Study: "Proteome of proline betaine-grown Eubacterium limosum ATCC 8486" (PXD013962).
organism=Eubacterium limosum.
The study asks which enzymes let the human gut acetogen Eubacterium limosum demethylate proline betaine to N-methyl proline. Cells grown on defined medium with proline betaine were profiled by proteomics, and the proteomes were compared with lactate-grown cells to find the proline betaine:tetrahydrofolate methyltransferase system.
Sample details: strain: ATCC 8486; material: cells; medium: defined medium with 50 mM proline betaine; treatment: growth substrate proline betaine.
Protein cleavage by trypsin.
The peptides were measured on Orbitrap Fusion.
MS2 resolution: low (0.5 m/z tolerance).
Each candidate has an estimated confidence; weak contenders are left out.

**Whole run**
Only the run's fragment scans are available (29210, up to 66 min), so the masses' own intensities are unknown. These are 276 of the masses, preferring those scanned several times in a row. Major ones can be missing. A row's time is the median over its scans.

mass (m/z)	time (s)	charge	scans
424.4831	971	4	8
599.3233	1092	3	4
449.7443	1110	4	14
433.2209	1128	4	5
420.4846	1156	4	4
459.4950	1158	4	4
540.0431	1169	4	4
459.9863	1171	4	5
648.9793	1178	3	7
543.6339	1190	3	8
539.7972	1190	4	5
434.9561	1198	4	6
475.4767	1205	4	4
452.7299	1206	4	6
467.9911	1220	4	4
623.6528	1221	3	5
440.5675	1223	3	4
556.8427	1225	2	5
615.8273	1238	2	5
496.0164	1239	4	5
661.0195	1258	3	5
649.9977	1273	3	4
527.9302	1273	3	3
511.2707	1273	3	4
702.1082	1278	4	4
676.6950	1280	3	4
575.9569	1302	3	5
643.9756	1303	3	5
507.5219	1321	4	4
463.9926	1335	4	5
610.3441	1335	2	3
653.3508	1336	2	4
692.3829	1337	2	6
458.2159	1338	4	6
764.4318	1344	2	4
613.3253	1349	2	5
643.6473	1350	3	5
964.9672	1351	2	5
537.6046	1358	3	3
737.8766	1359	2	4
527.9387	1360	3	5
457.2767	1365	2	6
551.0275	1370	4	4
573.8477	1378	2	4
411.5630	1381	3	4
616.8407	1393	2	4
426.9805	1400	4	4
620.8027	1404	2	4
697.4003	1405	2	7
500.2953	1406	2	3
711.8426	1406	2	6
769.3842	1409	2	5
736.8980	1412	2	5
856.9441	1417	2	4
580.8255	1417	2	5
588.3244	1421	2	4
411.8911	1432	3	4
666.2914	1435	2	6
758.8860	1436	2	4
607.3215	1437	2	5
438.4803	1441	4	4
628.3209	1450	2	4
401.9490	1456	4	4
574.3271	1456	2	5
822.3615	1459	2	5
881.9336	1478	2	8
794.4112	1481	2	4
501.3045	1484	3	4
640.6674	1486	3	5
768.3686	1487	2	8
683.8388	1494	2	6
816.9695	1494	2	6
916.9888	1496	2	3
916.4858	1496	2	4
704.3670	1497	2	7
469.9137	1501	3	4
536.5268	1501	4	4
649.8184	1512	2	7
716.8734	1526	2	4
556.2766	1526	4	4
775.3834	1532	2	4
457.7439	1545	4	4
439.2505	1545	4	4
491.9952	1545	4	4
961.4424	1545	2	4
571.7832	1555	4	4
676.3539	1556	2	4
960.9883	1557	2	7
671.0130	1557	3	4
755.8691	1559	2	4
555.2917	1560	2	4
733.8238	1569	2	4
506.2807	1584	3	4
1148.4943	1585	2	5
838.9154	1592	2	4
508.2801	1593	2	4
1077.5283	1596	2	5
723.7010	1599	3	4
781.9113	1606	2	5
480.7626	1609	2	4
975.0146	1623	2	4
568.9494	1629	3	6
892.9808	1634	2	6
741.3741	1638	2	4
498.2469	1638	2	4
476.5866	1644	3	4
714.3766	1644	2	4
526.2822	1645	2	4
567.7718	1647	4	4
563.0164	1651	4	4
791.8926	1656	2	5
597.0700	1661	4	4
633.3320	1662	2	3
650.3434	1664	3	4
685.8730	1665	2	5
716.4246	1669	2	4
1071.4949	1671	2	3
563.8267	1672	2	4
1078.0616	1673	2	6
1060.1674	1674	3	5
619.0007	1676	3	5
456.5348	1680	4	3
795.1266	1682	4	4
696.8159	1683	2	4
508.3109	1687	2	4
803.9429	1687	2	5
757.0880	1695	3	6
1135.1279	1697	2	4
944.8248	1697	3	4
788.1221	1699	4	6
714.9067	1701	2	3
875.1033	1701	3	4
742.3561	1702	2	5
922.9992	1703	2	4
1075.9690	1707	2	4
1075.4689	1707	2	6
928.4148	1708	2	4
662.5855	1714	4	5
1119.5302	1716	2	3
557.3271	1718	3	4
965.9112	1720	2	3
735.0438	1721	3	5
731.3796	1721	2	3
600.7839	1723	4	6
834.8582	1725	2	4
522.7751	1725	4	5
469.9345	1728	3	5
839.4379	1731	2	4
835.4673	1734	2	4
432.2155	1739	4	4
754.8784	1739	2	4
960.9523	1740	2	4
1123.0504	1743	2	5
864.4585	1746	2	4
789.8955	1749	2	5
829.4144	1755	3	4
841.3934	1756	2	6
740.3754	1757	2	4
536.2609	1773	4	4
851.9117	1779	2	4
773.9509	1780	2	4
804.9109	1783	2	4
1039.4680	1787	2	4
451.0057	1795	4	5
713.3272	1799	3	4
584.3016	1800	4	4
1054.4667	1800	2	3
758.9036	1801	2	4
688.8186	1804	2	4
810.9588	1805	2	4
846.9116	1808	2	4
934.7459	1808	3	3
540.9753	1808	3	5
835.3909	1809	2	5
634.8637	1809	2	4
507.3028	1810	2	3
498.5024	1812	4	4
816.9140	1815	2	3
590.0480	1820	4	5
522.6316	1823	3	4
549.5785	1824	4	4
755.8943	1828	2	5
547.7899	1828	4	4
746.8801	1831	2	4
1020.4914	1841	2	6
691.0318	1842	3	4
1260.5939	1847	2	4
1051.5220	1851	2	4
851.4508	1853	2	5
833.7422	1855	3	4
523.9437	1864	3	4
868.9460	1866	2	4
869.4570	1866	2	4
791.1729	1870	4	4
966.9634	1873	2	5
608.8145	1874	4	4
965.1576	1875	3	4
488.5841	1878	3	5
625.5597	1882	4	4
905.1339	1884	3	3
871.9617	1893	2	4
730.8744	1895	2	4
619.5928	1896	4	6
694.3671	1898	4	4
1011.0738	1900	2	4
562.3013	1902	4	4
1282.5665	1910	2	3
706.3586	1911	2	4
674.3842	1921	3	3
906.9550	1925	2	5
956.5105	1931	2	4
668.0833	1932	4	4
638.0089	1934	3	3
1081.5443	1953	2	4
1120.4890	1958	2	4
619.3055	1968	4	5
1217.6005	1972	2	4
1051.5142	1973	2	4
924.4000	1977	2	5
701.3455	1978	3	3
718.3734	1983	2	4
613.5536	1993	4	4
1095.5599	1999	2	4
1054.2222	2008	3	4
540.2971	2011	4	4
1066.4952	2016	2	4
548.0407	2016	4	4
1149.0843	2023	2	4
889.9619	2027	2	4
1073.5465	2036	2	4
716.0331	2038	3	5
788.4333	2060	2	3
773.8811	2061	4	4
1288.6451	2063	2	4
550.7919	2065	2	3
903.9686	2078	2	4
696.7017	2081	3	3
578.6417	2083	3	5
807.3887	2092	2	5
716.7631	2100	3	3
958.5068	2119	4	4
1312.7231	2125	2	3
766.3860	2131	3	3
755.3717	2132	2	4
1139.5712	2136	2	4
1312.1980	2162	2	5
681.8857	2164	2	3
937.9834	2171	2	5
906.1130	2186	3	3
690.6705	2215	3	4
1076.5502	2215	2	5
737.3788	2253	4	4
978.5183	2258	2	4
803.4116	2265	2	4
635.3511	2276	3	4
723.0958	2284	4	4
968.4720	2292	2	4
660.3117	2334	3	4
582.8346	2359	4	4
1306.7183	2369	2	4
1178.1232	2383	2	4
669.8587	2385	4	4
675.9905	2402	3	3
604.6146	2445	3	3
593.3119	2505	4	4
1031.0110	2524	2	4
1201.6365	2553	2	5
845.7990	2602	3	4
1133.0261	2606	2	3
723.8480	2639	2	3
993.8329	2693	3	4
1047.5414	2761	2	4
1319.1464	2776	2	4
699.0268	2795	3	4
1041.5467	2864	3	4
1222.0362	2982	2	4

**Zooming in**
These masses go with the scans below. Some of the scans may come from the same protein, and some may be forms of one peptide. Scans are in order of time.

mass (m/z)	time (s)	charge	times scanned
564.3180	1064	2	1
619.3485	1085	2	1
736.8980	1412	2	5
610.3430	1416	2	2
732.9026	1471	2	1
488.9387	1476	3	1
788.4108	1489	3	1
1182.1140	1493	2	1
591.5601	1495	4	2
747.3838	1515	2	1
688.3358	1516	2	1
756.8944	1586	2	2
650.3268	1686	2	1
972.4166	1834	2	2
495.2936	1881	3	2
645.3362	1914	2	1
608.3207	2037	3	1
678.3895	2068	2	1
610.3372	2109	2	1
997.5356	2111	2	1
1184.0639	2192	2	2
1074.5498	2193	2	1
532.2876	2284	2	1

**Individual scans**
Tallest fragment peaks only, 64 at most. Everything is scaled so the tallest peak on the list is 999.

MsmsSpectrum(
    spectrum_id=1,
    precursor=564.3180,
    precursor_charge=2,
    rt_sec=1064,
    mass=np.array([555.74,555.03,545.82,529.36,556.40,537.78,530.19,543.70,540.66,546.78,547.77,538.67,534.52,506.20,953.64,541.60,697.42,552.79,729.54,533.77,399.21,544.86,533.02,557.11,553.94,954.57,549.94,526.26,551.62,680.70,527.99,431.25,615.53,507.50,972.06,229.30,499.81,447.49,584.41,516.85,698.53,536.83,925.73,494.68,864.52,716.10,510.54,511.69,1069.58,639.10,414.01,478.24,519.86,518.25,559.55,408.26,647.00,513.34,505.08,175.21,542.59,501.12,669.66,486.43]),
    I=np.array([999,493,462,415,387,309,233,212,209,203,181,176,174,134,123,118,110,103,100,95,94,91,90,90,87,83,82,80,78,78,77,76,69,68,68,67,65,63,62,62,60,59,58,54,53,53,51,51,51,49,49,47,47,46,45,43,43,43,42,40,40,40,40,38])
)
Best candidate: RLENAIGQAR
Confidence: 99%
Source protein: NADH-quinone oxidoreductase subunit NuoF (PTZ04_05915, A0ABT5ULK6)
Identified fragments: 175.21 is y1+ | 431.25 is y4+ | 615.53 is y6+ | 729.54 is y7+ | 486.43 is y9++ | 399.21 is b3+ | 513.34 is b4+ | 584.41 is b5+ | 697.42 is b6+ | 953.64 is b9+ | 229.30 is y2-NH3+ | 864.52 is b8-H2O+ | 555.74 is prec-H2O++ | 698.53 is b6+ iso1 | 954.57 is b9+ iso1

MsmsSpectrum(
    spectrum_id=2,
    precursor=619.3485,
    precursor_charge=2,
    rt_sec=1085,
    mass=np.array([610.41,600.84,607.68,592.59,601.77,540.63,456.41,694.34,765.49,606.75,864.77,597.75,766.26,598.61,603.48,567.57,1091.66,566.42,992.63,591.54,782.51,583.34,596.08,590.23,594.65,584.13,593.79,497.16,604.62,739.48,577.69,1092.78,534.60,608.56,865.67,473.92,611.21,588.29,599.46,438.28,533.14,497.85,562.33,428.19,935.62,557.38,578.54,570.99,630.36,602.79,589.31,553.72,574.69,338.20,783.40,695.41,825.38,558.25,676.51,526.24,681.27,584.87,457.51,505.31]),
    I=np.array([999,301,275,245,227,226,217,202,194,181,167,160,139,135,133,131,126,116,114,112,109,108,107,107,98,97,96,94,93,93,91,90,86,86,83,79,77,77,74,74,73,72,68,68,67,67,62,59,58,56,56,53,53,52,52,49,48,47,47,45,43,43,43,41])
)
Best candidate: ASSGAVAHTPIVK
Confidence: 99%
Source protein: 23S rRNA (Guanosine(2251)-2'-O)-methyltransferase RlmB (rlmB, A0ABT5USK0)
Identified fragments: 456.41 is y4+ | 557.38 is y5+ | 765.49 is y7+ | 935.62 is y9+ | 540.63 is y11++ | 681.27 is b8+ | 782.51 is b9+ | 1091.66 is b12+ | 676.51 is y6-H2O+ | 497.16 is y10++ or b11++ | 992.63 is y10+ or b11+ | 610.41 is prec-H2O++ | 457.51 is y4+ iso1 | 783.40 is b9+ iso1 | 1092.78 is b12+ iso1

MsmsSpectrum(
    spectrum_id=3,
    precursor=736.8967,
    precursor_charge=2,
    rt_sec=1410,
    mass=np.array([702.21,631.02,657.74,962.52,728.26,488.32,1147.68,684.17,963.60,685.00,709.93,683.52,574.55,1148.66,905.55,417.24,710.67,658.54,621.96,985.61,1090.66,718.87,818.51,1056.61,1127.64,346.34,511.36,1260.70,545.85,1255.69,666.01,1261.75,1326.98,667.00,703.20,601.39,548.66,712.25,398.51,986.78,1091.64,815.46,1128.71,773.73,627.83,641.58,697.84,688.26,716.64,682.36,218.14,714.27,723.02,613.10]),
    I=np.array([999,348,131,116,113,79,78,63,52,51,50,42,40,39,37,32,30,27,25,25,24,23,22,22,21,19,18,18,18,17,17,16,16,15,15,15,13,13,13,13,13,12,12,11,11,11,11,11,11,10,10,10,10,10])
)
Best candidate: VIIGQGSC[Carbamidomethyl]GIAAGAAK
Confidence: 99%
Source protein: NADH-quinone oxidoreductase subunit NuoF (PTZ04_05915, A0ABT5ULK6)
Identified fragments: 346.34 is y4+ | 417.24 is y5+ | 488.32 is y6+ | 818.51 is y9+ | 905.55 is y10+ | 962.52 is y11+ | 1090.66 is y12+ | 1147.68 is y13+ | 574.55 is y13++ | 631.02 is y14++ | 815.46 is b8+ | 985.61 is b10+ | 1056.61 is b11+ | 1127.64 is b12+ | 1255.69 is b14+ | 621.96 is y14-H2O++ | 728.26 is prec-H2O++ | 963.60 is y11+ iso1 | 986.78 is b10+ iso1 | 1091.64 is y12+ iso1 | 1128.71 is b12+ iso1 | 1148.66 is y13+ iso1

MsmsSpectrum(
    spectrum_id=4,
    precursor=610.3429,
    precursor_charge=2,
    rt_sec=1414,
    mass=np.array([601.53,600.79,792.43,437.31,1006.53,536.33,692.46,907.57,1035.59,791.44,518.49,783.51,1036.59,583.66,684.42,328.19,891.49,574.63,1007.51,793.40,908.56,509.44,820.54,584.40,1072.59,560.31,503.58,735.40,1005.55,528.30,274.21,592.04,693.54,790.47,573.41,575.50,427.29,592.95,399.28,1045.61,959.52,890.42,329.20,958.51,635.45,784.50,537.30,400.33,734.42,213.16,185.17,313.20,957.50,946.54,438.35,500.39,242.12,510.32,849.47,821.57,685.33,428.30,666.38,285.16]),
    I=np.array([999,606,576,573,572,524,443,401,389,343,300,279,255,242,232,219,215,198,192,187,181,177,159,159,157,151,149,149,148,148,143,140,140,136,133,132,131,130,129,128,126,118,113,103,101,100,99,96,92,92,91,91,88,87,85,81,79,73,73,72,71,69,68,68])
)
Best candidate: AIGASQGVVYVR
Confidence: 99%
Source protein: NADH-quinone oxidoreductase subunit NuoF (PTZ04_05915, A0ABT5ULK6)
Identified fragments: 274.21 is y2+ | 437.31 is y3+ | 536.33 is y4+ | 635.45 is y5+ | 692.46 is y6+ | 820.54 is y7+ | 907.57 is y8+ | 1035.59 is y10+ | 185.17 is b2+ | 242.12 is b3+ | 313.20 is b4+ | 528.30 is b6+ | 684.42 is b8+ | 783.51 is b9+ | 946.54 is b10+ | 1045.61 is b11+ | 666.38 is b8-H2O+ | 285.16 is a4+ | 601.53 is prec-H2O++ | 438.35 is y3+ iso1 | 537.30 is y4+ iso1 | 685.33 is b8+ iso1 | 693.54 is y6+ iso1 | 784.50 is b9+ iso1 | 821.57 is y7+ iso1 | 908.56 is y8+ iso1 | 1036.59 is y10+ iso1

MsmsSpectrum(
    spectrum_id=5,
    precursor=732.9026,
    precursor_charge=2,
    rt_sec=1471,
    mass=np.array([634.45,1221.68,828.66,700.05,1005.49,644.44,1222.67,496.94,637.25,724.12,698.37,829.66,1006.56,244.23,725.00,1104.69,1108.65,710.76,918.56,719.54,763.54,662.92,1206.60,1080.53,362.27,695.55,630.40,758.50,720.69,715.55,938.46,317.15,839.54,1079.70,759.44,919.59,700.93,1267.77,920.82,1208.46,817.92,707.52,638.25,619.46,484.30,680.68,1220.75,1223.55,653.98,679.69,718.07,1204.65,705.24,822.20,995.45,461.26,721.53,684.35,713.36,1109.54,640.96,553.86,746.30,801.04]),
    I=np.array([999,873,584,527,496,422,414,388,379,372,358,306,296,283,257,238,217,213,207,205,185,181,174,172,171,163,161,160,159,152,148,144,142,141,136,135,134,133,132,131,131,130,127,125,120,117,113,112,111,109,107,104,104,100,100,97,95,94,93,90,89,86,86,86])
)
Best candidate: SANLC[Carbamidomethyl]GVHGVIIPK
Confidence: 99%
Source protein: 23S rRNA (Guanosine(2251)-2'-O)-methyltransferase RlmB (rlmB, A0ABT5USK0)
Identified fragments: 244.23 is y2+ | 763.54 is y7+ | 1079.70 is y10+ | 653.98 is y12++ | 839.54 is b8+ | 995.45 is b10+ | 1108.65 is b11+ | 1221.68 is b12+ | 684.35 is b7-H2O+ | 1204.65 is b12-NH3+ | 724.12 is prec-H2O++ | 1109.54 is b11+ iso1 | 1222.67 is b12+ iso1

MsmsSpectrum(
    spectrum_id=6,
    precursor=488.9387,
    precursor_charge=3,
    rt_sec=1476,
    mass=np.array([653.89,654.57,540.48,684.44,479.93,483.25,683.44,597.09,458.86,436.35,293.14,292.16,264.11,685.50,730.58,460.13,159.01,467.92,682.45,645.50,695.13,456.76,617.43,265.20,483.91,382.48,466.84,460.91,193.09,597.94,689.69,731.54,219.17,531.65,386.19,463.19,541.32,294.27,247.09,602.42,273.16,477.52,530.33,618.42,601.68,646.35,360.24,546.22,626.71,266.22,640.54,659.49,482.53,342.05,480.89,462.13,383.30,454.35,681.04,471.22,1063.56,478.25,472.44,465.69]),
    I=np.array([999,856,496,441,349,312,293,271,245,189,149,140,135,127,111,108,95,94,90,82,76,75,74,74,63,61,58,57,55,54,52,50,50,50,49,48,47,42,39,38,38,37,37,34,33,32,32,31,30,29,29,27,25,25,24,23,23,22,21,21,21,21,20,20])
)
Best candidate: SANLC[Carbamidomethyl]GVHGVIIPK
Confidence: 99%
Source protein: 23S rRNA (Guanosine(2251)-2'-O)-methyltransferase RlmB (rlmB, A0ABT5USK0)
Identified fragments: 382.48 is y7++ | 540.48 is y10++ | 597.09 is y11++ | 653.89 is y12++ | 436.35 is y12+++ | 159.01 is b2+ | 273.16 is b3+ | 386.19 is b4+ | 546.22 is b5+ | 460.13 is y13+++ or y9++ | 483.25 is prec-H2O+++

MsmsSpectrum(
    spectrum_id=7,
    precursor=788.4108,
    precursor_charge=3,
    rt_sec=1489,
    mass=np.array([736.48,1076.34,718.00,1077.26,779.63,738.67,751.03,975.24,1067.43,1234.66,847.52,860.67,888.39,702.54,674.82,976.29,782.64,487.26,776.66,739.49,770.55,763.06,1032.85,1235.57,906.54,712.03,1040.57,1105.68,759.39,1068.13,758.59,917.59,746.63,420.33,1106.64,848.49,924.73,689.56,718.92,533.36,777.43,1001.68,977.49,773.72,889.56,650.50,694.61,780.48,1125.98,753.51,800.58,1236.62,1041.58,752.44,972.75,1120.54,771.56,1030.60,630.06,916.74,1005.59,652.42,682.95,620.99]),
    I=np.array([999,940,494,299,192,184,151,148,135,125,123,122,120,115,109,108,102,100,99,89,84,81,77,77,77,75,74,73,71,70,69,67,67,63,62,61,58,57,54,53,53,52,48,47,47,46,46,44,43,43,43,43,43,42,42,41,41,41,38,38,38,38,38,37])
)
Best candidate: IVSDTKDELKEEETNVITTAK
Confidence: 99%
Source protein: Uncharacterized protein (B2M23_18760, A0AAC9W476)
Identified fragments: 420.33 is y4+ | 533.36 is y5+ | 746.63 is y7+ | 847.52 is y8+ | 1105.68 is y10+ | 1234.66 is y11+ | 738.67 is y13++ | 860.67 is y15++ | 975.24 is y17++ | 1076.34 is y19++ | 718.00 is y19+++ | 751.03 is y20+++ | 759.39 is b7+ | 888.39 is b8+ | 1001.68 is b9+ | 630.06 is b11++ | 782.64 is prec-H2O+++ | 848.49 is y8+ iso1 | 889.56 is b8+ iso1 | 1106.64 is y10+ iso1 | 1235.57 is y11+ iso1

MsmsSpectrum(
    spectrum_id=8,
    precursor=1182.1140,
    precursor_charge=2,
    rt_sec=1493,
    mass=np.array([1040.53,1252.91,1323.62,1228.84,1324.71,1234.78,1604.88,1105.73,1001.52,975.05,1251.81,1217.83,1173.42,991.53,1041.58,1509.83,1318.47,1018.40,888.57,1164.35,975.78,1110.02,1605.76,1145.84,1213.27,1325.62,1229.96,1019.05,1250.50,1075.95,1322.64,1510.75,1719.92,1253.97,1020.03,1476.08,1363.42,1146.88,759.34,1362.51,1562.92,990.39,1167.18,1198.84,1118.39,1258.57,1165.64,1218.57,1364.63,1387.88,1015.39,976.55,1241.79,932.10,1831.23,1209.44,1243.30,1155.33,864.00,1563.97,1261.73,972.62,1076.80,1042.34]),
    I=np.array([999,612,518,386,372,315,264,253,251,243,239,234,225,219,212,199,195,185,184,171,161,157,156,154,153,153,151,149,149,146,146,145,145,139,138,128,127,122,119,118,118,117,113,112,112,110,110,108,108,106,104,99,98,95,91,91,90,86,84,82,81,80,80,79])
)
The same neutral mass as scan 7, in a different charge state and at about the same time. Recurring here: that scan's b8+, b9+, y10+ and y11+.
Best candidate: IVSDTKDELKEEETNVITTAK
Confidence: 99%
Source protein: Uncharacterized protein (B2M23_18760, A0AAC9W476)
Identified fragments: 1105.73 is y10+ | 1234.78 is y11+ | 1604.88 is y14+ | 1719.92 is y15+ | 888.57 is b8+ | 1001.52 is b9+ | 1387.88 is b12+ | 972.62 is b17++ | 1241.79 is b11-NH3+ | 1173.42 is prec-H2O++ | 1605.76 is y14+ iso1

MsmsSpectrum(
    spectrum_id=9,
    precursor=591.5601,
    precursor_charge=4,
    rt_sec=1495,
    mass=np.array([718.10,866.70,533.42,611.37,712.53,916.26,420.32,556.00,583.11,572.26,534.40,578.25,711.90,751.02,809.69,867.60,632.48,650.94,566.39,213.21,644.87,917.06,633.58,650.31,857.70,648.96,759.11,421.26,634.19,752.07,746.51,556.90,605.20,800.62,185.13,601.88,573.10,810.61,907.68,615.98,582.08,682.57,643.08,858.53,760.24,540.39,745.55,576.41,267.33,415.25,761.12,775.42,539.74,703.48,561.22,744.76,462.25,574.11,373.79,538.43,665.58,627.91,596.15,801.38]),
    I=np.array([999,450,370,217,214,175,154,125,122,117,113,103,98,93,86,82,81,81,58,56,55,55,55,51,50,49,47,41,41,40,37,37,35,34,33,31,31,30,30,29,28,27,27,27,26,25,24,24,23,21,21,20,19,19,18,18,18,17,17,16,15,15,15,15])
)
Same neutral mass as scan 7, in a different charge state and at about the same time. The peaks in common include that scan's y4+, y5+, y7+, y19+++ and y20+++.
Best candidate: IVSDTKDELKEEETNVITTAK
Confidence: 99%
Source protein: Uncharacterized protein (B2M23_18760, A0AAC9W476)
Identified fragments: 420.32 is y4+ | 533.42 is y5+ | 632.48 is y6+ | 746.51 is y7+ | 718.10 is y19+++ | 751.02 is y20+++ | 213.21 is b2+ | 415.25 is b4+ | 759.11 is b13++ | 809.69 is b14++ | 866.70 is b15++ | 578.25 is b15+++ | 916.26 is b16++ | 185.13 is a2+ | 421.26 is y4+ iso1 | 534.40 is y5+ iso1

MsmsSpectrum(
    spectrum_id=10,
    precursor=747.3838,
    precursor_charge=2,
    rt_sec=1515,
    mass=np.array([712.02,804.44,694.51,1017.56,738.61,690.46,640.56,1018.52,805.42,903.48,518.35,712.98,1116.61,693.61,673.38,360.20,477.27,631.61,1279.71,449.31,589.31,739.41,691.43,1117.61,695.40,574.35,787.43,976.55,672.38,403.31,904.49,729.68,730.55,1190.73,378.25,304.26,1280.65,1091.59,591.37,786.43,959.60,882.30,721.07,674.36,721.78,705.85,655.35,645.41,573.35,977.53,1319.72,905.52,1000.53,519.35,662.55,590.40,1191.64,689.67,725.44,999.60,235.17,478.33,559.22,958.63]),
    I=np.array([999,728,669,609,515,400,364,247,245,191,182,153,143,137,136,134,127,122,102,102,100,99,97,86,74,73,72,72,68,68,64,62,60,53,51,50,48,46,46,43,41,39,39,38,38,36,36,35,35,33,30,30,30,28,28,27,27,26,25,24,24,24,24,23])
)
Best candidate: ITYVNVNTADVER
Confidence: 99%
Source protein: NADH-quinone oxidoreductase subunit NuoF (PTZ04_05915, A0ABT5ULK6)
Identified fragments: 304.26 is y2+ | 403.31 is y3+ | 518.35 is y4+ | 589.31 is y5+ | 804.44 is y7+ | 903.48 is y8+ | 1017.56 is y9+ | 1116.61 is y10+ | 1279.71 is y11+ | 640.56 is y11++ | 378.25 is b3+ | 477.27 is b4+ | 591.37 is b5+ | 905.52 is b8+ | 976.55 is b9+ | 1091.59 is b10+ | 1190.73 is b11+ | 1319.72 is b12+ | 999.60 is y9-H2O+ | 1000.53 is y9-NH3+ | 631.61 is y11-H2O++ | 360.20 is b3-H2O+ | 573.35 is b5-H2O+ | 574.35 is b5-NH3+ | 958.63 is b9-H2O+ | 959.60 is b9-NH3+ | 449.31 is a4+ | 673.38 is b6-NH3+ or y6-NH3+ | 690.46 is y6+ or b6+ | 738.61 is prec-H2O++ | 478.33 is b4+ iso1 | 519.35 is y4+ iso1 | 590.40 is y5+ iso1 | 805.42 is y7+ iso1 | 904.49 is y8+ iso1 | 977.53 is b9+ iso1 | 1018.52 is y9+ iso1 | 1117.61 is y10+ iso1 | 1191.64 is b11+ iso1 | 1280.65 is y11+ iso1

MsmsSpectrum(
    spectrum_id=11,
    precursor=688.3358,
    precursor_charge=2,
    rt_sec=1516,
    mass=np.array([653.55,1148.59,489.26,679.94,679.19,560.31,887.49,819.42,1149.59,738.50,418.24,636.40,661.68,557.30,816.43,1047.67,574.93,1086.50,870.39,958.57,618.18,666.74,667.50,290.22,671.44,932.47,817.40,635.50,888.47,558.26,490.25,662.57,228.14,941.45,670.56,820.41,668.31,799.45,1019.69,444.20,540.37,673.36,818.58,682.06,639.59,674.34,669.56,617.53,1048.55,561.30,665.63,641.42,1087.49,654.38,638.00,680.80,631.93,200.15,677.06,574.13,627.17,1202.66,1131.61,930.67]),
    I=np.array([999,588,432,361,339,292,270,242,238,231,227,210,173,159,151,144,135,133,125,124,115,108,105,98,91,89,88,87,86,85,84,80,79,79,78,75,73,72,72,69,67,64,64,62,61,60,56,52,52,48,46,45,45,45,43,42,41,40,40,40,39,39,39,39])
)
Best candidate: NITDLQMAAQDR
Confidence: 99%
Source protein: NADH-quinone oxidoreductase subunit NuoF (PTZ04_05915, A0ABT5ULK6)
Identified fragments: 290.22 is y2+ | 418.24 is y3+ | 489.26 is y4+ | 560.31 is y5+ | 819.42 is y7+ | 932.47 is y8+ | 1047.67 is y9+ | 1148.59 is y10+ | 574.93 is y10++ | 228.14 is b2+ | 444.20 is b4+ | 557.30 is b5+ | 816.43 is b7+ | 887.49 is b8+ | 958.57 is b9+ | 1086.50 is b10+ | 673.36 is y6-H2O+ | 1131.61 is y10-NH3+ | 540.37 is b5-NH3+ | 799.45 is b7-NH3+ | 870.39 is b8-NH3+ | 941.45 is b9-NH3+ | 200.15 is a2+ | 679.19 is prec-H2O++ | 490.25 is y4+ iso1 | 561.30 is y5+ iso1 | 817.40 is b7+ iso1 | 820.41 is y7+ iso1 | 888.47 is b8+ iso1 | 1048.55 is y9+ iso1 | 1087.49 is b10+ iso1 | 1149.59 is y10+ iso1

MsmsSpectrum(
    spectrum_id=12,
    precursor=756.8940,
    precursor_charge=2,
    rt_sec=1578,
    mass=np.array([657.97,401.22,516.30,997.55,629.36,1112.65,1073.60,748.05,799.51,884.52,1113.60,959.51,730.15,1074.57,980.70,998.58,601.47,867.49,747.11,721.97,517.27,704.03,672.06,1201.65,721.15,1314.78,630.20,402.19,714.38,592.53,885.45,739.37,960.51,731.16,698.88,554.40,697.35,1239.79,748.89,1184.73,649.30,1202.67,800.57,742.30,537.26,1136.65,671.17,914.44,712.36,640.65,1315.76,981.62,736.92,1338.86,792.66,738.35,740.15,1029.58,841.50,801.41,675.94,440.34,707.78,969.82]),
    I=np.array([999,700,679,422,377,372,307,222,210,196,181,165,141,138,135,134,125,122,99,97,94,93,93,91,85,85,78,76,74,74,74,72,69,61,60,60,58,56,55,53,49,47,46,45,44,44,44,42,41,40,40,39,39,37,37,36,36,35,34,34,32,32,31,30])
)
Best candidate: VVLQNC[Carbamidomethyl]GIIDPER
Confidence: 99%
Source protein: NADH-quinone oxidoreductase subunit NuoF (PTZ04_05915, A0ABT5ULK6)
Identified fragments: 401.22 is y3+ | 516.30 is y4+ | 629.36 is y5+ | 799.51 is y7+ | 959.51 is y8+ | 1073.60 is y9+ | 1201.65 is y10+ | 601.47 is y10++ | 1314.78 is y11+ | 657.97 is y11++ | 440.34 is b4+ | 554.40 is b5+ | 714.38 is b6+ | 884.52 is b8+ | 997.55 is b9+ | 1112.65 is b10+ | 1338.86 is b12+ | 697.35 is b6-NH3+ | 867.49 is b8-NH3+ | 748.05 is prec-H2O++ | 402.19 is y3+ iso1 | 517.27 is y4+ iso1 | 630.20 is y5+ iso1 | 800.57 is y7+ iso1 | 885.45 is b8+ iso1 | 960.51 is y8+ iso1 | 998.58 is b9+ iso1 | 1074.57 is y9+ iso1 | 1113.60 is b10+ iso1 | 1202.67 is y10+ iso1 | 1315.76 is y11+ iso1

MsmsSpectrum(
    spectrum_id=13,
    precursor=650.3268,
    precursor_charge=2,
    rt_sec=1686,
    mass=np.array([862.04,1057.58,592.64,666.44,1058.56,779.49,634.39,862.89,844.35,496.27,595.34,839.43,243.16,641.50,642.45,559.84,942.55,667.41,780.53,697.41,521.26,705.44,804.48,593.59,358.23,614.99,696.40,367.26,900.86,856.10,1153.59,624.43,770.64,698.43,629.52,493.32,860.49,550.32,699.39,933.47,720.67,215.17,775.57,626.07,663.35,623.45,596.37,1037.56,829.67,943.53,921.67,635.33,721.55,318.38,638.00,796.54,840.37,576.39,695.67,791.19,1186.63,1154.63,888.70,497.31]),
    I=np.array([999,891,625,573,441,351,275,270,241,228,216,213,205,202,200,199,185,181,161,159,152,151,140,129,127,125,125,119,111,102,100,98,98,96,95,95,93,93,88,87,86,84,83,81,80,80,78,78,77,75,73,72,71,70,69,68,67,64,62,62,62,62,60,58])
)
Best candidate: IEDYLAVEGYK
Confidence: 99%
Source protein: NADH-quinone oxidoreductase subunit NuoF (PTZ04_05915, A0ABT5ULK6)
Identified fragments: 367.26 is y3+ | 496.27 is y4+ | 595.34 is y5+ | 666.44 is y6+ | 779.49 is y7+ | 942.55 is y8+ | 1057.58 is y9+ | 1186.63 is y10+ | 243.16 is b2+ | 358.23 is b3+ | 521.26 is b4+ | 634.39 is b5+ | 705.44 is b6+ | 804.48 is b7+ | 933.47 is b8+ | 1153.59 is b10+ | 215.17 is a2+ | 493.32 is a4+ | 641.50 is prec-H2O++ | 497.31 is y4+ iso1 | 596.37 is y5+ iso1 | 635.33 is b5+ iso1 | 667.41 is y6+ iso1 | 780.53 is y7+ iso1 | 943.53 is y8+ iso1 | 1058.56 is y9+ iso1 | 1154.63 is b10+ iso1

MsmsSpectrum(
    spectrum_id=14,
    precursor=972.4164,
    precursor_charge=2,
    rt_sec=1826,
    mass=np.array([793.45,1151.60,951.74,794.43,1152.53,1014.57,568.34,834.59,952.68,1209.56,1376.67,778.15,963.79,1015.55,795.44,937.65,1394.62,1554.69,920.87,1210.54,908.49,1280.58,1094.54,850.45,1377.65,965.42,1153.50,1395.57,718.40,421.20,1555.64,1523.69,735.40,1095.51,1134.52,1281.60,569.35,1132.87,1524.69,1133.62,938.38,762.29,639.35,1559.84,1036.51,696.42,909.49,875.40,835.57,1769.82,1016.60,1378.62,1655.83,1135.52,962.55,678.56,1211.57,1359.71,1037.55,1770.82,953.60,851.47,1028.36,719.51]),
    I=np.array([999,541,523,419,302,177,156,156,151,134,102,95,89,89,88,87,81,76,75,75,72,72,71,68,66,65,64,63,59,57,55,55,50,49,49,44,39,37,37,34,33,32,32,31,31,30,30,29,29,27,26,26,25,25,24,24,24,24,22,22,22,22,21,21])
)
Best candidate: YLIC[Carbamidomethyl]NADEGDPGAFMDR
Confidence: 99%
Source protein: NADH-quinone oxidoreductase subunit NuoF (PTZ04_05915, A0ABT5ULK6)
Identified fragments: 421.20 is y3+ | 568.34 is y4+ | 639.35 is y5+ | 696.42 is y6+ | 793.45 is y7+ | 908.49 is y8+ | 965.42 is y9+ | 1094.54 is y10+ | 1209.56 is y11+ | 1280.58 is y12+ | 1394.62 is y13+ | 1554.69 is y14+ | 778.15 is y14++ | 834.59 is y15++ | 735.40 is b6+ | 850.45 is b7+ | 1036.51 is b9+ | 1151.60 is b10+ | 1376.67 is b13+ | 1523.69 is b14+ | 1769.82 is b16+ | 718.40 is b6-NH3+ | 962.55 is b8-NH3+ | 1133.62 is b10-H2O+ | 1134.52 is b10-NH3+ | 1359.71 is b13-NH3+ | 963.79 is prec-H2O++ | 569.35 is y4+ iso1 | 719.51 is b6-NH3+ iso1 | 794.43 is y7+ iso1 | 851.47 is b7+ iso1 | 909.49 is y8+ iso1 | 1037.55 is b9+ iso1 | 1095.51 is y10+ iso1 | 1135.52 is b10-NH3+ iso1 | 1152.53 is b10+ iso1 | 1210.54 is y11+ iso1 | 1281.60 is y12+ iso1 | 1395.57 is y13+ iso1 | 1524.69 is b14+ iso1 | 1555.64 is y14+ iso1 | 1770.82 is b16+ iso1

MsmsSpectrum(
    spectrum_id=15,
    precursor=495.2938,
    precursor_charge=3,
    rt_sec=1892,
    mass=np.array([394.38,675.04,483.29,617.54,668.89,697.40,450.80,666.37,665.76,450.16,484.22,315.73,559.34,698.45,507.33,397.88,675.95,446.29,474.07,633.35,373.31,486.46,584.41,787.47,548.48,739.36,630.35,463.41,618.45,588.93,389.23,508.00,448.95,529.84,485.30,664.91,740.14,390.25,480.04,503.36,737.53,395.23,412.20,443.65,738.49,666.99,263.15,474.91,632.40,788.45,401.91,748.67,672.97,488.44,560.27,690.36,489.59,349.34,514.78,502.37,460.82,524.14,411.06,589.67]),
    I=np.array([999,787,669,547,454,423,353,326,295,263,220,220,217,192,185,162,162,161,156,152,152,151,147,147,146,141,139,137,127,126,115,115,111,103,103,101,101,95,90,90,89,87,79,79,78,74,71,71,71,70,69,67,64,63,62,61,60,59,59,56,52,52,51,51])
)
Best candidate: KGGLVEIPMGLTLR
Confidence: 90%
Source protein: NADH-quinone oxidoreductase subunit NuoF (PTZ04_05915, A0ABT5ULK6)
Identified fragments: 389.23 is y3+ | 502.37 is y4+ | 559.34 is y5+ | 690.36 is y6+ | 787.47 is y7+ | 394.38 is y7++ | 450.80 is y8++ | 584.41 is b6+ | 697.40 is b7+ | 349.34 is b7++ | 397.88 is b8++ | 463.41 is b9++ | 548.48 is b11++ | 560.27 is y5+ iso1 | 698.45 is b7+ iso1 | 788.45 is y7+ iso1

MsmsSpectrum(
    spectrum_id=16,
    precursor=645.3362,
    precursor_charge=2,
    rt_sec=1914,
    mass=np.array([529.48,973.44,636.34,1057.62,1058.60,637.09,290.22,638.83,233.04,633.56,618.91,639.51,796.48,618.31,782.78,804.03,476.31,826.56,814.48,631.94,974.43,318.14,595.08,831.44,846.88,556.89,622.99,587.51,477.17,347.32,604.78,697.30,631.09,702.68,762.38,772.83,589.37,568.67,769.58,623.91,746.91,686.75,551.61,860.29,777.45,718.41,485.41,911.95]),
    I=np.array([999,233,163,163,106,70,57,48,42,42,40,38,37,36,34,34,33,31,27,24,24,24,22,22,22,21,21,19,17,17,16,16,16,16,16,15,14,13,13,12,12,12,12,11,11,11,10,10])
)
Best candidate: MTPEEIIETVK
Confidence: 99%
Source protein: NADH-quinone oxidoreductase subunit NuoF (PTZ04_05915, A0ABT5ULK6)
Identified fragments: 476.31 is y4+ | 831.44 is y7+ | 1057.62 is y9+ | 529.48 is y9++ | 233.04 is b2+ | 796.48 is b7-H2O+ | 636.34 is prec-H2O++ | 1058.60 is y9+ iso1

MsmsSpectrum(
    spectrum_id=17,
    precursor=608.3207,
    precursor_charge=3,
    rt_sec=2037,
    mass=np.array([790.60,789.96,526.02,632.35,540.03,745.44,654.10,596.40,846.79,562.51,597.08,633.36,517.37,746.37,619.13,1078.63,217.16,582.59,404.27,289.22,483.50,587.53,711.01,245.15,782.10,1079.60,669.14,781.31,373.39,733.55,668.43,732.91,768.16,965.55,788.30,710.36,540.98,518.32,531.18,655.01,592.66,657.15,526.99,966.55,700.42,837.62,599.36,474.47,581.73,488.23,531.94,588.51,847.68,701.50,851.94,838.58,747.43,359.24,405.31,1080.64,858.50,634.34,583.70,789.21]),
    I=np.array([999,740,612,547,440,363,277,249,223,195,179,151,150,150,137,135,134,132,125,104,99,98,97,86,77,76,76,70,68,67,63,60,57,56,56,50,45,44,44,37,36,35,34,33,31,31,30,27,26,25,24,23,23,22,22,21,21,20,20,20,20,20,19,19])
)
Best candidate: MINEVLHQIIDLDNR
Confidence: 99%
Source protein: Uncharacterized protein (B2M23_18760, A0AAC9W476)
Identified fragments: 289.22 is y2+ | 404.27 is y3+ | 517.37 is y4+ | 632.35 is y5+ | 745.44 is y6+ | 373.39 is y6++ | 858.50 is y7+ | 562.51 is y9++ | 619.13 is y10++ | 668.43 is y11++ | 732.91 is y12++ | 789.96 is y13++ | 846.79 is y14++ | 245.15 is b2+ | 359.24 is b3+ | 488.23 is b4+ | 700.42 is b6+ | 965.55 is b8+ | 483.50 is b8++ | 1078.63 is b9+ | 540.03 is b9++ | 596.40 is b10++ | 654.10 is b11++ | 710.36 is b12++ | 768.16 is b13++ | 217.16 is a2+ | 587.53 is b10-H2O++ or b5+ | 405.31 is y3+ iso1 | 518.32 is y4+ iso1 | 633.36 is y5+ iso1 | 746.37 is y6+ iso1 | 966.55 is b8+ iso1 | 1079.60 is b9+ iso1

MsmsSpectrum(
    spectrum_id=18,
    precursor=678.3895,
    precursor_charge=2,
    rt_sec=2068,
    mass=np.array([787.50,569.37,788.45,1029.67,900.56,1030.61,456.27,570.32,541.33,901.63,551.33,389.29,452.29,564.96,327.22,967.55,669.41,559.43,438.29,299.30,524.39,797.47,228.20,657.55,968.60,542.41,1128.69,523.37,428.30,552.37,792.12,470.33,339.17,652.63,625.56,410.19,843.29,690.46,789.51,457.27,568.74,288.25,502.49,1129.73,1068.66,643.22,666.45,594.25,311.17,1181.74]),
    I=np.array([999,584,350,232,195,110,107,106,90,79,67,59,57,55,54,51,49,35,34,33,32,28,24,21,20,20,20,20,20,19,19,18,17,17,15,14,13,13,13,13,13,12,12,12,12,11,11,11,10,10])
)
Against scan 15, the neutral mass is about 128.10 Da lighter. Shared peaks include scan 15's y3+, y5+ and y7+. Moved by the same mass: scan 15's b6+ to 456.27 (b5+ here), b7+ to 569.37 (b6+ here).
Best candidate: GGLVEIPMGLTLR
Confidence: 99%
Source protein: NADH-quinone oxidoreductase subunit NuoF (PTZ04_05915, A0ABT5ULK6)
Identified fragments: 288.25 is y2+ | 389.29 is y3+ | 559.43 is y5+ | 787.50 is y7+ | 900.56 is y8+ | 1029.67 is y9+ | 564.96 is y10++ | 228.20 is b3+ | 327.22 is b4+ | 456.27 is b5+ | 569.37 is b6+ | 666.45 is b7+ | 797.47 is b8+ | 967.55 is b10+ | 1068.66 is b11+ | 1181.74 is b12+ | 438.29 is b5-H2O+ | 551.33 is b6-H2O+ | 299.30 is a4+ | 541.33 is a6+ or y5-H2O+ | 669.41 is prec-H2O++ | 457.27 is b5+ iso1 | 552.37 is b6-H2O+ iso1 | 570.32 is b6+ iso1 | 788.45 is y7+ iso1 | 901.63 is y8+ iso1 | 968.60 is b10+ iso1 | 1030.61 is y9+ iso1

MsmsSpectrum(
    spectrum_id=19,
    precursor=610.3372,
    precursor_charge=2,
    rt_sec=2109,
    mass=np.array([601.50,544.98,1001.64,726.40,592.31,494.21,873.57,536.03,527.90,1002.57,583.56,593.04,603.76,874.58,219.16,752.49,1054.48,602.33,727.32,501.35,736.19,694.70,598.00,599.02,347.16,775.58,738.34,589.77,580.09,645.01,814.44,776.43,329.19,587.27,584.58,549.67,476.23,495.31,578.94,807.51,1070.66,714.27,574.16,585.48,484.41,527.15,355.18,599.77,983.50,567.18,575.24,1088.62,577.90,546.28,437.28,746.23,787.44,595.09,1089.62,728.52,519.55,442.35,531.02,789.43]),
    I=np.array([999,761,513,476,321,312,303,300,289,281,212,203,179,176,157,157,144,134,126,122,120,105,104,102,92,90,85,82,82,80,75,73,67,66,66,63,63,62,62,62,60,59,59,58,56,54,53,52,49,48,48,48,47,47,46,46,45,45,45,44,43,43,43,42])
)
Best candidate: RVLDELFQSI
Confidence: 99%
Source protein: Uncharacterized protein (B2M23_18760, A0AAC9W476)
Identified fragments: 219.16 is y2+ | 347.16 is y3+ | 494.21 is y4+ | 484.41 is b4+ | 726.40 is b6+ | 873.57 is b7+ | 1001.64 is b8+ | 501.35 is b8++ | 1088.62 is b9+ | 544.98 is b9++ | 329.19 is y3-H2O+ | 476.23 is y4-H2O+ | 983.50 is b8-H2O+ | 1070.66 is b9-H2O+ | 601.50 is prec-H2O++ | 495.31 is y4+ iso1 | 727.32 is b6+ iso1 | 874.58 is b7+ iso1 | 1002.57 is b8+ iso1

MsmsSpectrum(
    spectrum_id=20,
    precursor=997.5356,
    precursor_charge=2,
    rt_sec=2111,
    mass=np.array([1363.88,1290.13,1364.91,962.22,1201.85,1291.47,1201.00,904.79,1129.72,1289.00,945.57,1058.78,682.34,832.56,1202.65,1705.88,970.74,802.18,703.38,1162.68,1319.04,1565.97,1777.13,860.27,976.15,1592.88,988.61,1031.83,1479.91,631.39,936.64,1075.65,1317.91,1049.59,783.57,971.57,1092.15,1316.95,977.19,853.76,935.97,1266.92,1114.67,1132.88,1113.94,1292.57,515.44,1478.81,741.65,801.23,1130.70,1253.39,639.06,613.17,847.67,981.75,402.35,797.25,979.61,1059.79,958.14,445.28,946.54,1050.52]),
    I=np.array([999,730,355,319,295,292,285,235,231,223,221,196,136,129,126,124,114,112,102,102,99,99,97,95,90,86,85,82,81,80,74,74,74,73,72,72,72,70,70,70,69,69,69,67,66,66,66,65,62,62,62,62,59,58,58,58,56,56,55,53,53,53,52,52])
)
Best candidate: SVLESDPHALIEGMIIAAK
Confidence: 99%
Source protein: NADH-quinone oxidoreductase subunit NuoF (PTZ04_05915, A0ABT5ULK6)
Identified fragments: 402.35 is y4+ | 515.44 is y5+ | 703.38 is y7+ | 832.56 is y8+ | 945.57 is y9+ | 1058.78 is y10+ | 1129.72 is y11+ | 1266.92 is y12+ | 1363.88 is y13+ | 682.34 is y13++ | 1478.81 is y14+ | 1565.97 is y15+ | 783.57 is y15++ | 904.79 is y17++ | 631.39 is b6+ | 936.64 is b9+ | 1049.59 is b10+ | 1162.68 is b11+ | 1291.47 is b12+ | 1479.91 is b14+ | 1592.88 is b15+ | 1705.88 is b16+ | 1777.13 is b17+ | 613.17 is b6-H2O+ | 988.61 is prec-H2O++ | 946.54 is y9+ iso1 | 1050.52 is b10+ iso1 | 1059.79 is y10+ iso1 | 1130.70 is y11+ iso1 | 1292.57 is b12+ iso1 | 1364.91 is y13+ iso1

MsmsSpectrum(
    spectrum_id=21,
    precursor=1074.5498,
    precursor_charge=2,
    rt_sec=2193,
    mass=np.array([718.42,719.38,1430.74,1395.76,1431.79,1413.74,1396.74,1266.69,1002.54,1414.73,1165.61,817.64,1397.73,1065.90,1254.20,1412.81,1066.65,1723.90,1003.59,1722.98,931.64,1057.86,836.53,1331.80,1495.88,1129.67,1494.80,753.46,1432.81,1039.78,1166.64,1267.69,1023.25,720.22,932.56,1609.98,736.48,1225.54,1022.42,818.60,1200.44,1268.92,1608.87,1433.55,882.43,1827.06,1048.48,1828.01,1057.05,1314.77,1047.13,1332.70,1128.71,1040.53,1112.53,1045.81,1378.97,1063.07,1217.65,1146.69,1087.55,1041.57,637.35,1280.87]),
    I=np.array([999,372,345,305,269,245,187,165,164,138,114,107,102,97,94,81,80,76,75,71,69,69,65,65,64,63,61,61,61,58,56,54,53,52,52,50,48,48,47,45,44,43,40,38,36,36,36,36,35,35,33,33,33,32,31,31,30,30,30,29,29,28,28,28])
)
Best candidate: PTNINNVETYANVPWIFR
Confidence: 99%
Source protein: NADH-quinone oxidoreductase subunit NuoF (PTZ04_05915, A0ABT5ULK6)
Identified fragments: 718.42 is y5+ | 817.64 is y6+ | 931.64 is y7+ | 1002.54 is y8+ | 1165.61 is y9+ | 1266.69 is y10+ | 1395.76 is y11+ | 1494.80 is y12+ | 1608.87 is y13+ | 1722.98 is y14+ | 753.46 is b7+ | 882.43 is b8+ | 1146.69 is b10+ | 1217.65 is b11+ | 1331.80 is b12+ | 1430.74 is b13+ | 1827.06 is b16+ | 637.35 is b6-NH3+ | 736.48 is b7-NH3+ | 1128.71 is b10-H2O+ | 1129.67 is b10-NH3+ | 1314.77 is b12-NH3+ | 1412.81 is b13-H2O+ | 1413.74 is b13-NH3+ | 1065.90 is prec-H2O++ | 719.38 is y5+ iso1 | 818.60 is y6+ iso1 | 932.56 is y7+ iso1 | 1003.59 is y8+ iso1 | 1166.64 is y9+ iso1 | 1267.69 is y10+ iso1 | 1332.70 is b12+ iso1 | 1396.74 is y11+ iso1 | 1414.73 is b13-NH3+ iso1 | 1431.79 is b13+ iso1 | 1495.88 is y12+ iso1 | 1723.90 is y14+ iso1 | 1828.01 is b16+ iso1

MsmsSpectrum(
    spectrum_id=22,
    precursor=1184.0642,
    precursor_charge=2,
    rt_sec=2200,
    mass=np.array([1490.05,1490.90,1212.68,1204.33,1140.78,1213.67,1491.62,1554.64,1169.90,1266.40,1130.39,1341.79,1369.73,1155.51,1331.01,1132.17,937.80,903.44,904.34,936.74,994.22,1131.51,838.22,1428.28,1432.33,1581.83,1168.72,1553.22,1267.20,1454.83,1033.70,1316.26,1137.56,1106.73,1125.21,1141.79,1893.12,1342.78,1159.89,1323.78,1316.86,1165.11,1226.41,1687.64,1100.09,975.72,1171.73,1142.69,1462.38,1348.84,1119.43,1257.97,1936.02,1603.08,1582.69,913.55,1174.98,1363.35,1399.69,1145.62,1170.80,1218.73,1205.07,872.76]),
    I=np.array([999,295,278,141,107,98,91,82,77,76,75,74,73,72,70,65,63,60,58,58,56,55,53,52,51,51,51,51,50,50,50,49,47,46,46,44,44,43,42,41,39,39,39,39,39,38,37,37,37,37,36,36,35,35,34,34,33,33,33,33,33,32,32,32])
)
Best candidate: TGC[Carbamidomethyl]IGTC[Carbamidomethyl]YLEPIVDVVDPSGSK
Confidence: 90%
Source protein: NADH-quinone oxidoreductase subunit NuoF (PTZ04_05915, A0ABT5ULK6)
Identified fragments: 903.44 is y9+ | 1212.68 is y12+ | 1341.79 is y13+ | 1454.83 is y14+ | 1936.02 is y18+ | 913.55 is b8+ | 1155.51 is b10+ | 1323.78 is y13-H2O+ | 1137.56 is b10-H2O+ | 1213.67 is y12+ iso1 | 1342.78 is y13+ iso1

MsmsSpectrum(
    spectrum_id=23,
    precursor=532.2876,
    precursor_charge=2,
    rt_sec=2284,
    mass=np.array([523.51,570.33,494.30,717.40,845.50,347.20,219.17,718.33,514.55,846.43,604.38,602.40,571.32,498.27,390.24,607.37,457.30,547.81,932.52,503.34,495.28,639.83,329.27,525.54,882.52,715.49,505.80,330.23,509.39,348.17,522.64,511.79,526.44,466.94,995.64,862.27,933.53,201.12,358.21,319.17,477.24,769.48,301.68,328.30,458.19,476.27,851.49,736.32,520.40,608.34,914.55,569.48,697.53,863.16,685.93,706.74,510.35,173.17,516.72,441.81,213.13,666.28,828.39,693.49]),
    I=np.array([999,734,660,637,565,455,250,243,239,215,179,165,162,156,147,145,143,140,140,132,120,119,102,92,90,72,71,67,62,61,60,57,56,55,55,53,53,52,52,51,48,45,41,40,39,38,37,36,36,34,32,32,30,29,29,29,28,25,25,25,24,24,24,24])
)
Against scan 19, the neutral mass is about 156.10 Da lighter. Recurring here: scan 19's y2+, y3+ and y4+. Moved by the same mass: scan 19's b4+ to 328.30 (b3+ here), b6+ to 570.33 (b5+ here), b7+ to 717.40 (b6+ here), b8+ to 845.50 (b7+ here), b9+ to 932.52 (b8+ here).
Best candidate: VLDELFQSI
Confidence: 99%
Source protein: Uncharacterized protein (B2M23_18760, A0AAC9W476)
Identified fragments: 219.17 is y2+ | 347.20 is y3+ | 494.30 is y4+ | 607.37 is y5+ | 851.49 is y7+ | 213.13 is b2+ | 328.30 is b3+ | 457.30 is b4+ | 570.33 is b5+ | 717.40 is b6+ | 845.50 is b7+ | 932.52 is b8+ | 201.12 is y2-H2O+ | 329.27 is y3-H2O+ | 476.27 is y4-H2O+ | 477.24 is y4-NH3+ | 828.39 is b7-NH3+ | 914.55 is b8-H2O+ | 523.51 is prec-H2O++ | 458.19 is b4+ iso1 | 495.28 is y4+ iso1 | 571.32 is b5+ iso1 | 608.34 is y5+ iso1 | 718.33 is b6+ iso1 | 846.43 is b7+ iso1 | 933.53 is b8+ iso1

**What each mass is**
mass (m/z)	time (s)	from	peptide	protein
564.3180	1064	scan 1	RLENAIGQAR	NADH-quinone oxidoreductase subunit NuoF (A0ABT5ULK6)
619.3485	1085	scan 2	ASSGAVAHTPIVK	rlmB
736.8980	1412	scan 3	VIIGQGSC[Carbamidomethyl]GIAAGAAK	NADH-quinone oxidoreductase subunit NuoF (A0ABT5ULK6)
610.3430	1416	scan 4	AIGASQGVVYVR	NADH-quinone oxidoreductase subunit NuoF (A0ABT5ULK6)
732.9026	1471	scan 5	SANLC[Carbamidomethyl]GVHGVIIPK	rlmB
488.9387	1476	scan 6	SANLC[Carbamidomethyl]GVHGVIIPK	rlmB
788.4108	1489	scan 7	IVSDTKDELKEEETNVITTAK	Uncharacterized protein (A0AAC9W476)
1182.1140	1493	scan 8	IVSDTKDELKEEETNVITTAK	Uncharacterized protein (A0AAC9W476)
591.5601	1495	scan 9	IVSDTKDELKEEETNVITTAK	Uncharacterized protein (A0AAC9W476)
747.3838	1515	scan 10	ITYVNVNTADVER	NADH-quinone oxidoreductase subunit NuoF (A0ABT5ULK6)
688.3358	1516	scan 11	NITDLQMAAQDR	NADH-quinone oxidoreductase subunit NuoF (A0ABT5ULK6)
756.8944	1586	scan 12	VVLQNC[Carbamidomethyl]GIIDPER	NADH-quinone oxidoreductase subunit NuoF (A0ABT5ULK6)
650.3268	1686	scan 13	IEDYLAVEGYK	NADH-quinone oxidoreductase subunit NuoF (A0ABT5ULK6)
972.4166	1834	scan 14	YLIC[Carbamidomethyl]NADEGDPGAFMDR	NADH-quinone oxidoreductase subunit NuoF (A0ABT5ULK6)
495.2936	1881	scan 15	KGGLVEIPMGLTLR	NADH-quinone oxidoreductase subunit NuoF (A0ABT5ULK6)
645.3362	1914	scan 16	MTPEEIIETVK	NADH-quinone oxidoreductase subunit NuoF (A0ABT5ULK6)
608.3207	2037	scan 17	MINEVLHQIIDLDNR	Uncharacterized protein (A0AAC9W476)
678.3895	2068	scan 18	GGLVEIPMGLTLR	NADH-quinone oxidoreductase subunit NuoF (A0ABT5ULK6)
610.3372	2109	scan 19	RVLDELFQSI	Uncharacterized protein (A0AAC9W476)
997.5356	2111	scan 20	SVLESDPHALIEGMIIAAK	NADH-quinone oxidoreductase subunit NuoF (A0ABT5ULK6)
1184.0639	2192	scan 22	TGC[Carbamidomethyl]IGTC[Carbamidomethyl]YLEPIVDVVDPSGSK	NADH-quinone oxidoreductase subunit NuoF (A0ABT5ULK6)
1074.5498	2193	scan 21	PTNINNVETYANVPWIFR	NADH-quinone oxidoreductase subunit NuoF (A0ABT5ULK6)
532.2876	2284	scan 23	VLDELFQSI	Uncharacterized protein (A0AAC9W476)

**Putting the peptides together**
- Scans 1, 3, 4, 10, 11, 12, 13, 14, 15, 16, 18, 20, 21 and 22: 14 peptides of NADH-quinone oxidoreductase subunit NuoF (PTZ04_05915, A0ABT5ULK6). These scans cover residues 6-21, 42-76, 87-98, 107-130, 139-149, 179-226, 235-244, 306-323 and 351-364 of its 586 residues.
- Scans 2, 5 and 6: 2 peptides of 23S rRNA (Guanosine(2251)-2'-O)-methyltransferase RlmB (rlmB, A0ABT5USK0). These scans cover residues 155-168 and 181-193 of its 283 residues.
- Scans 7, 8, 9, 17, 19 and 23: 4 peptides of Uncharacterized protein (B2M23_18760, A0AAC9W476). These scans cover residues 1-15, 30-50 and 96-105 of its 105 residues.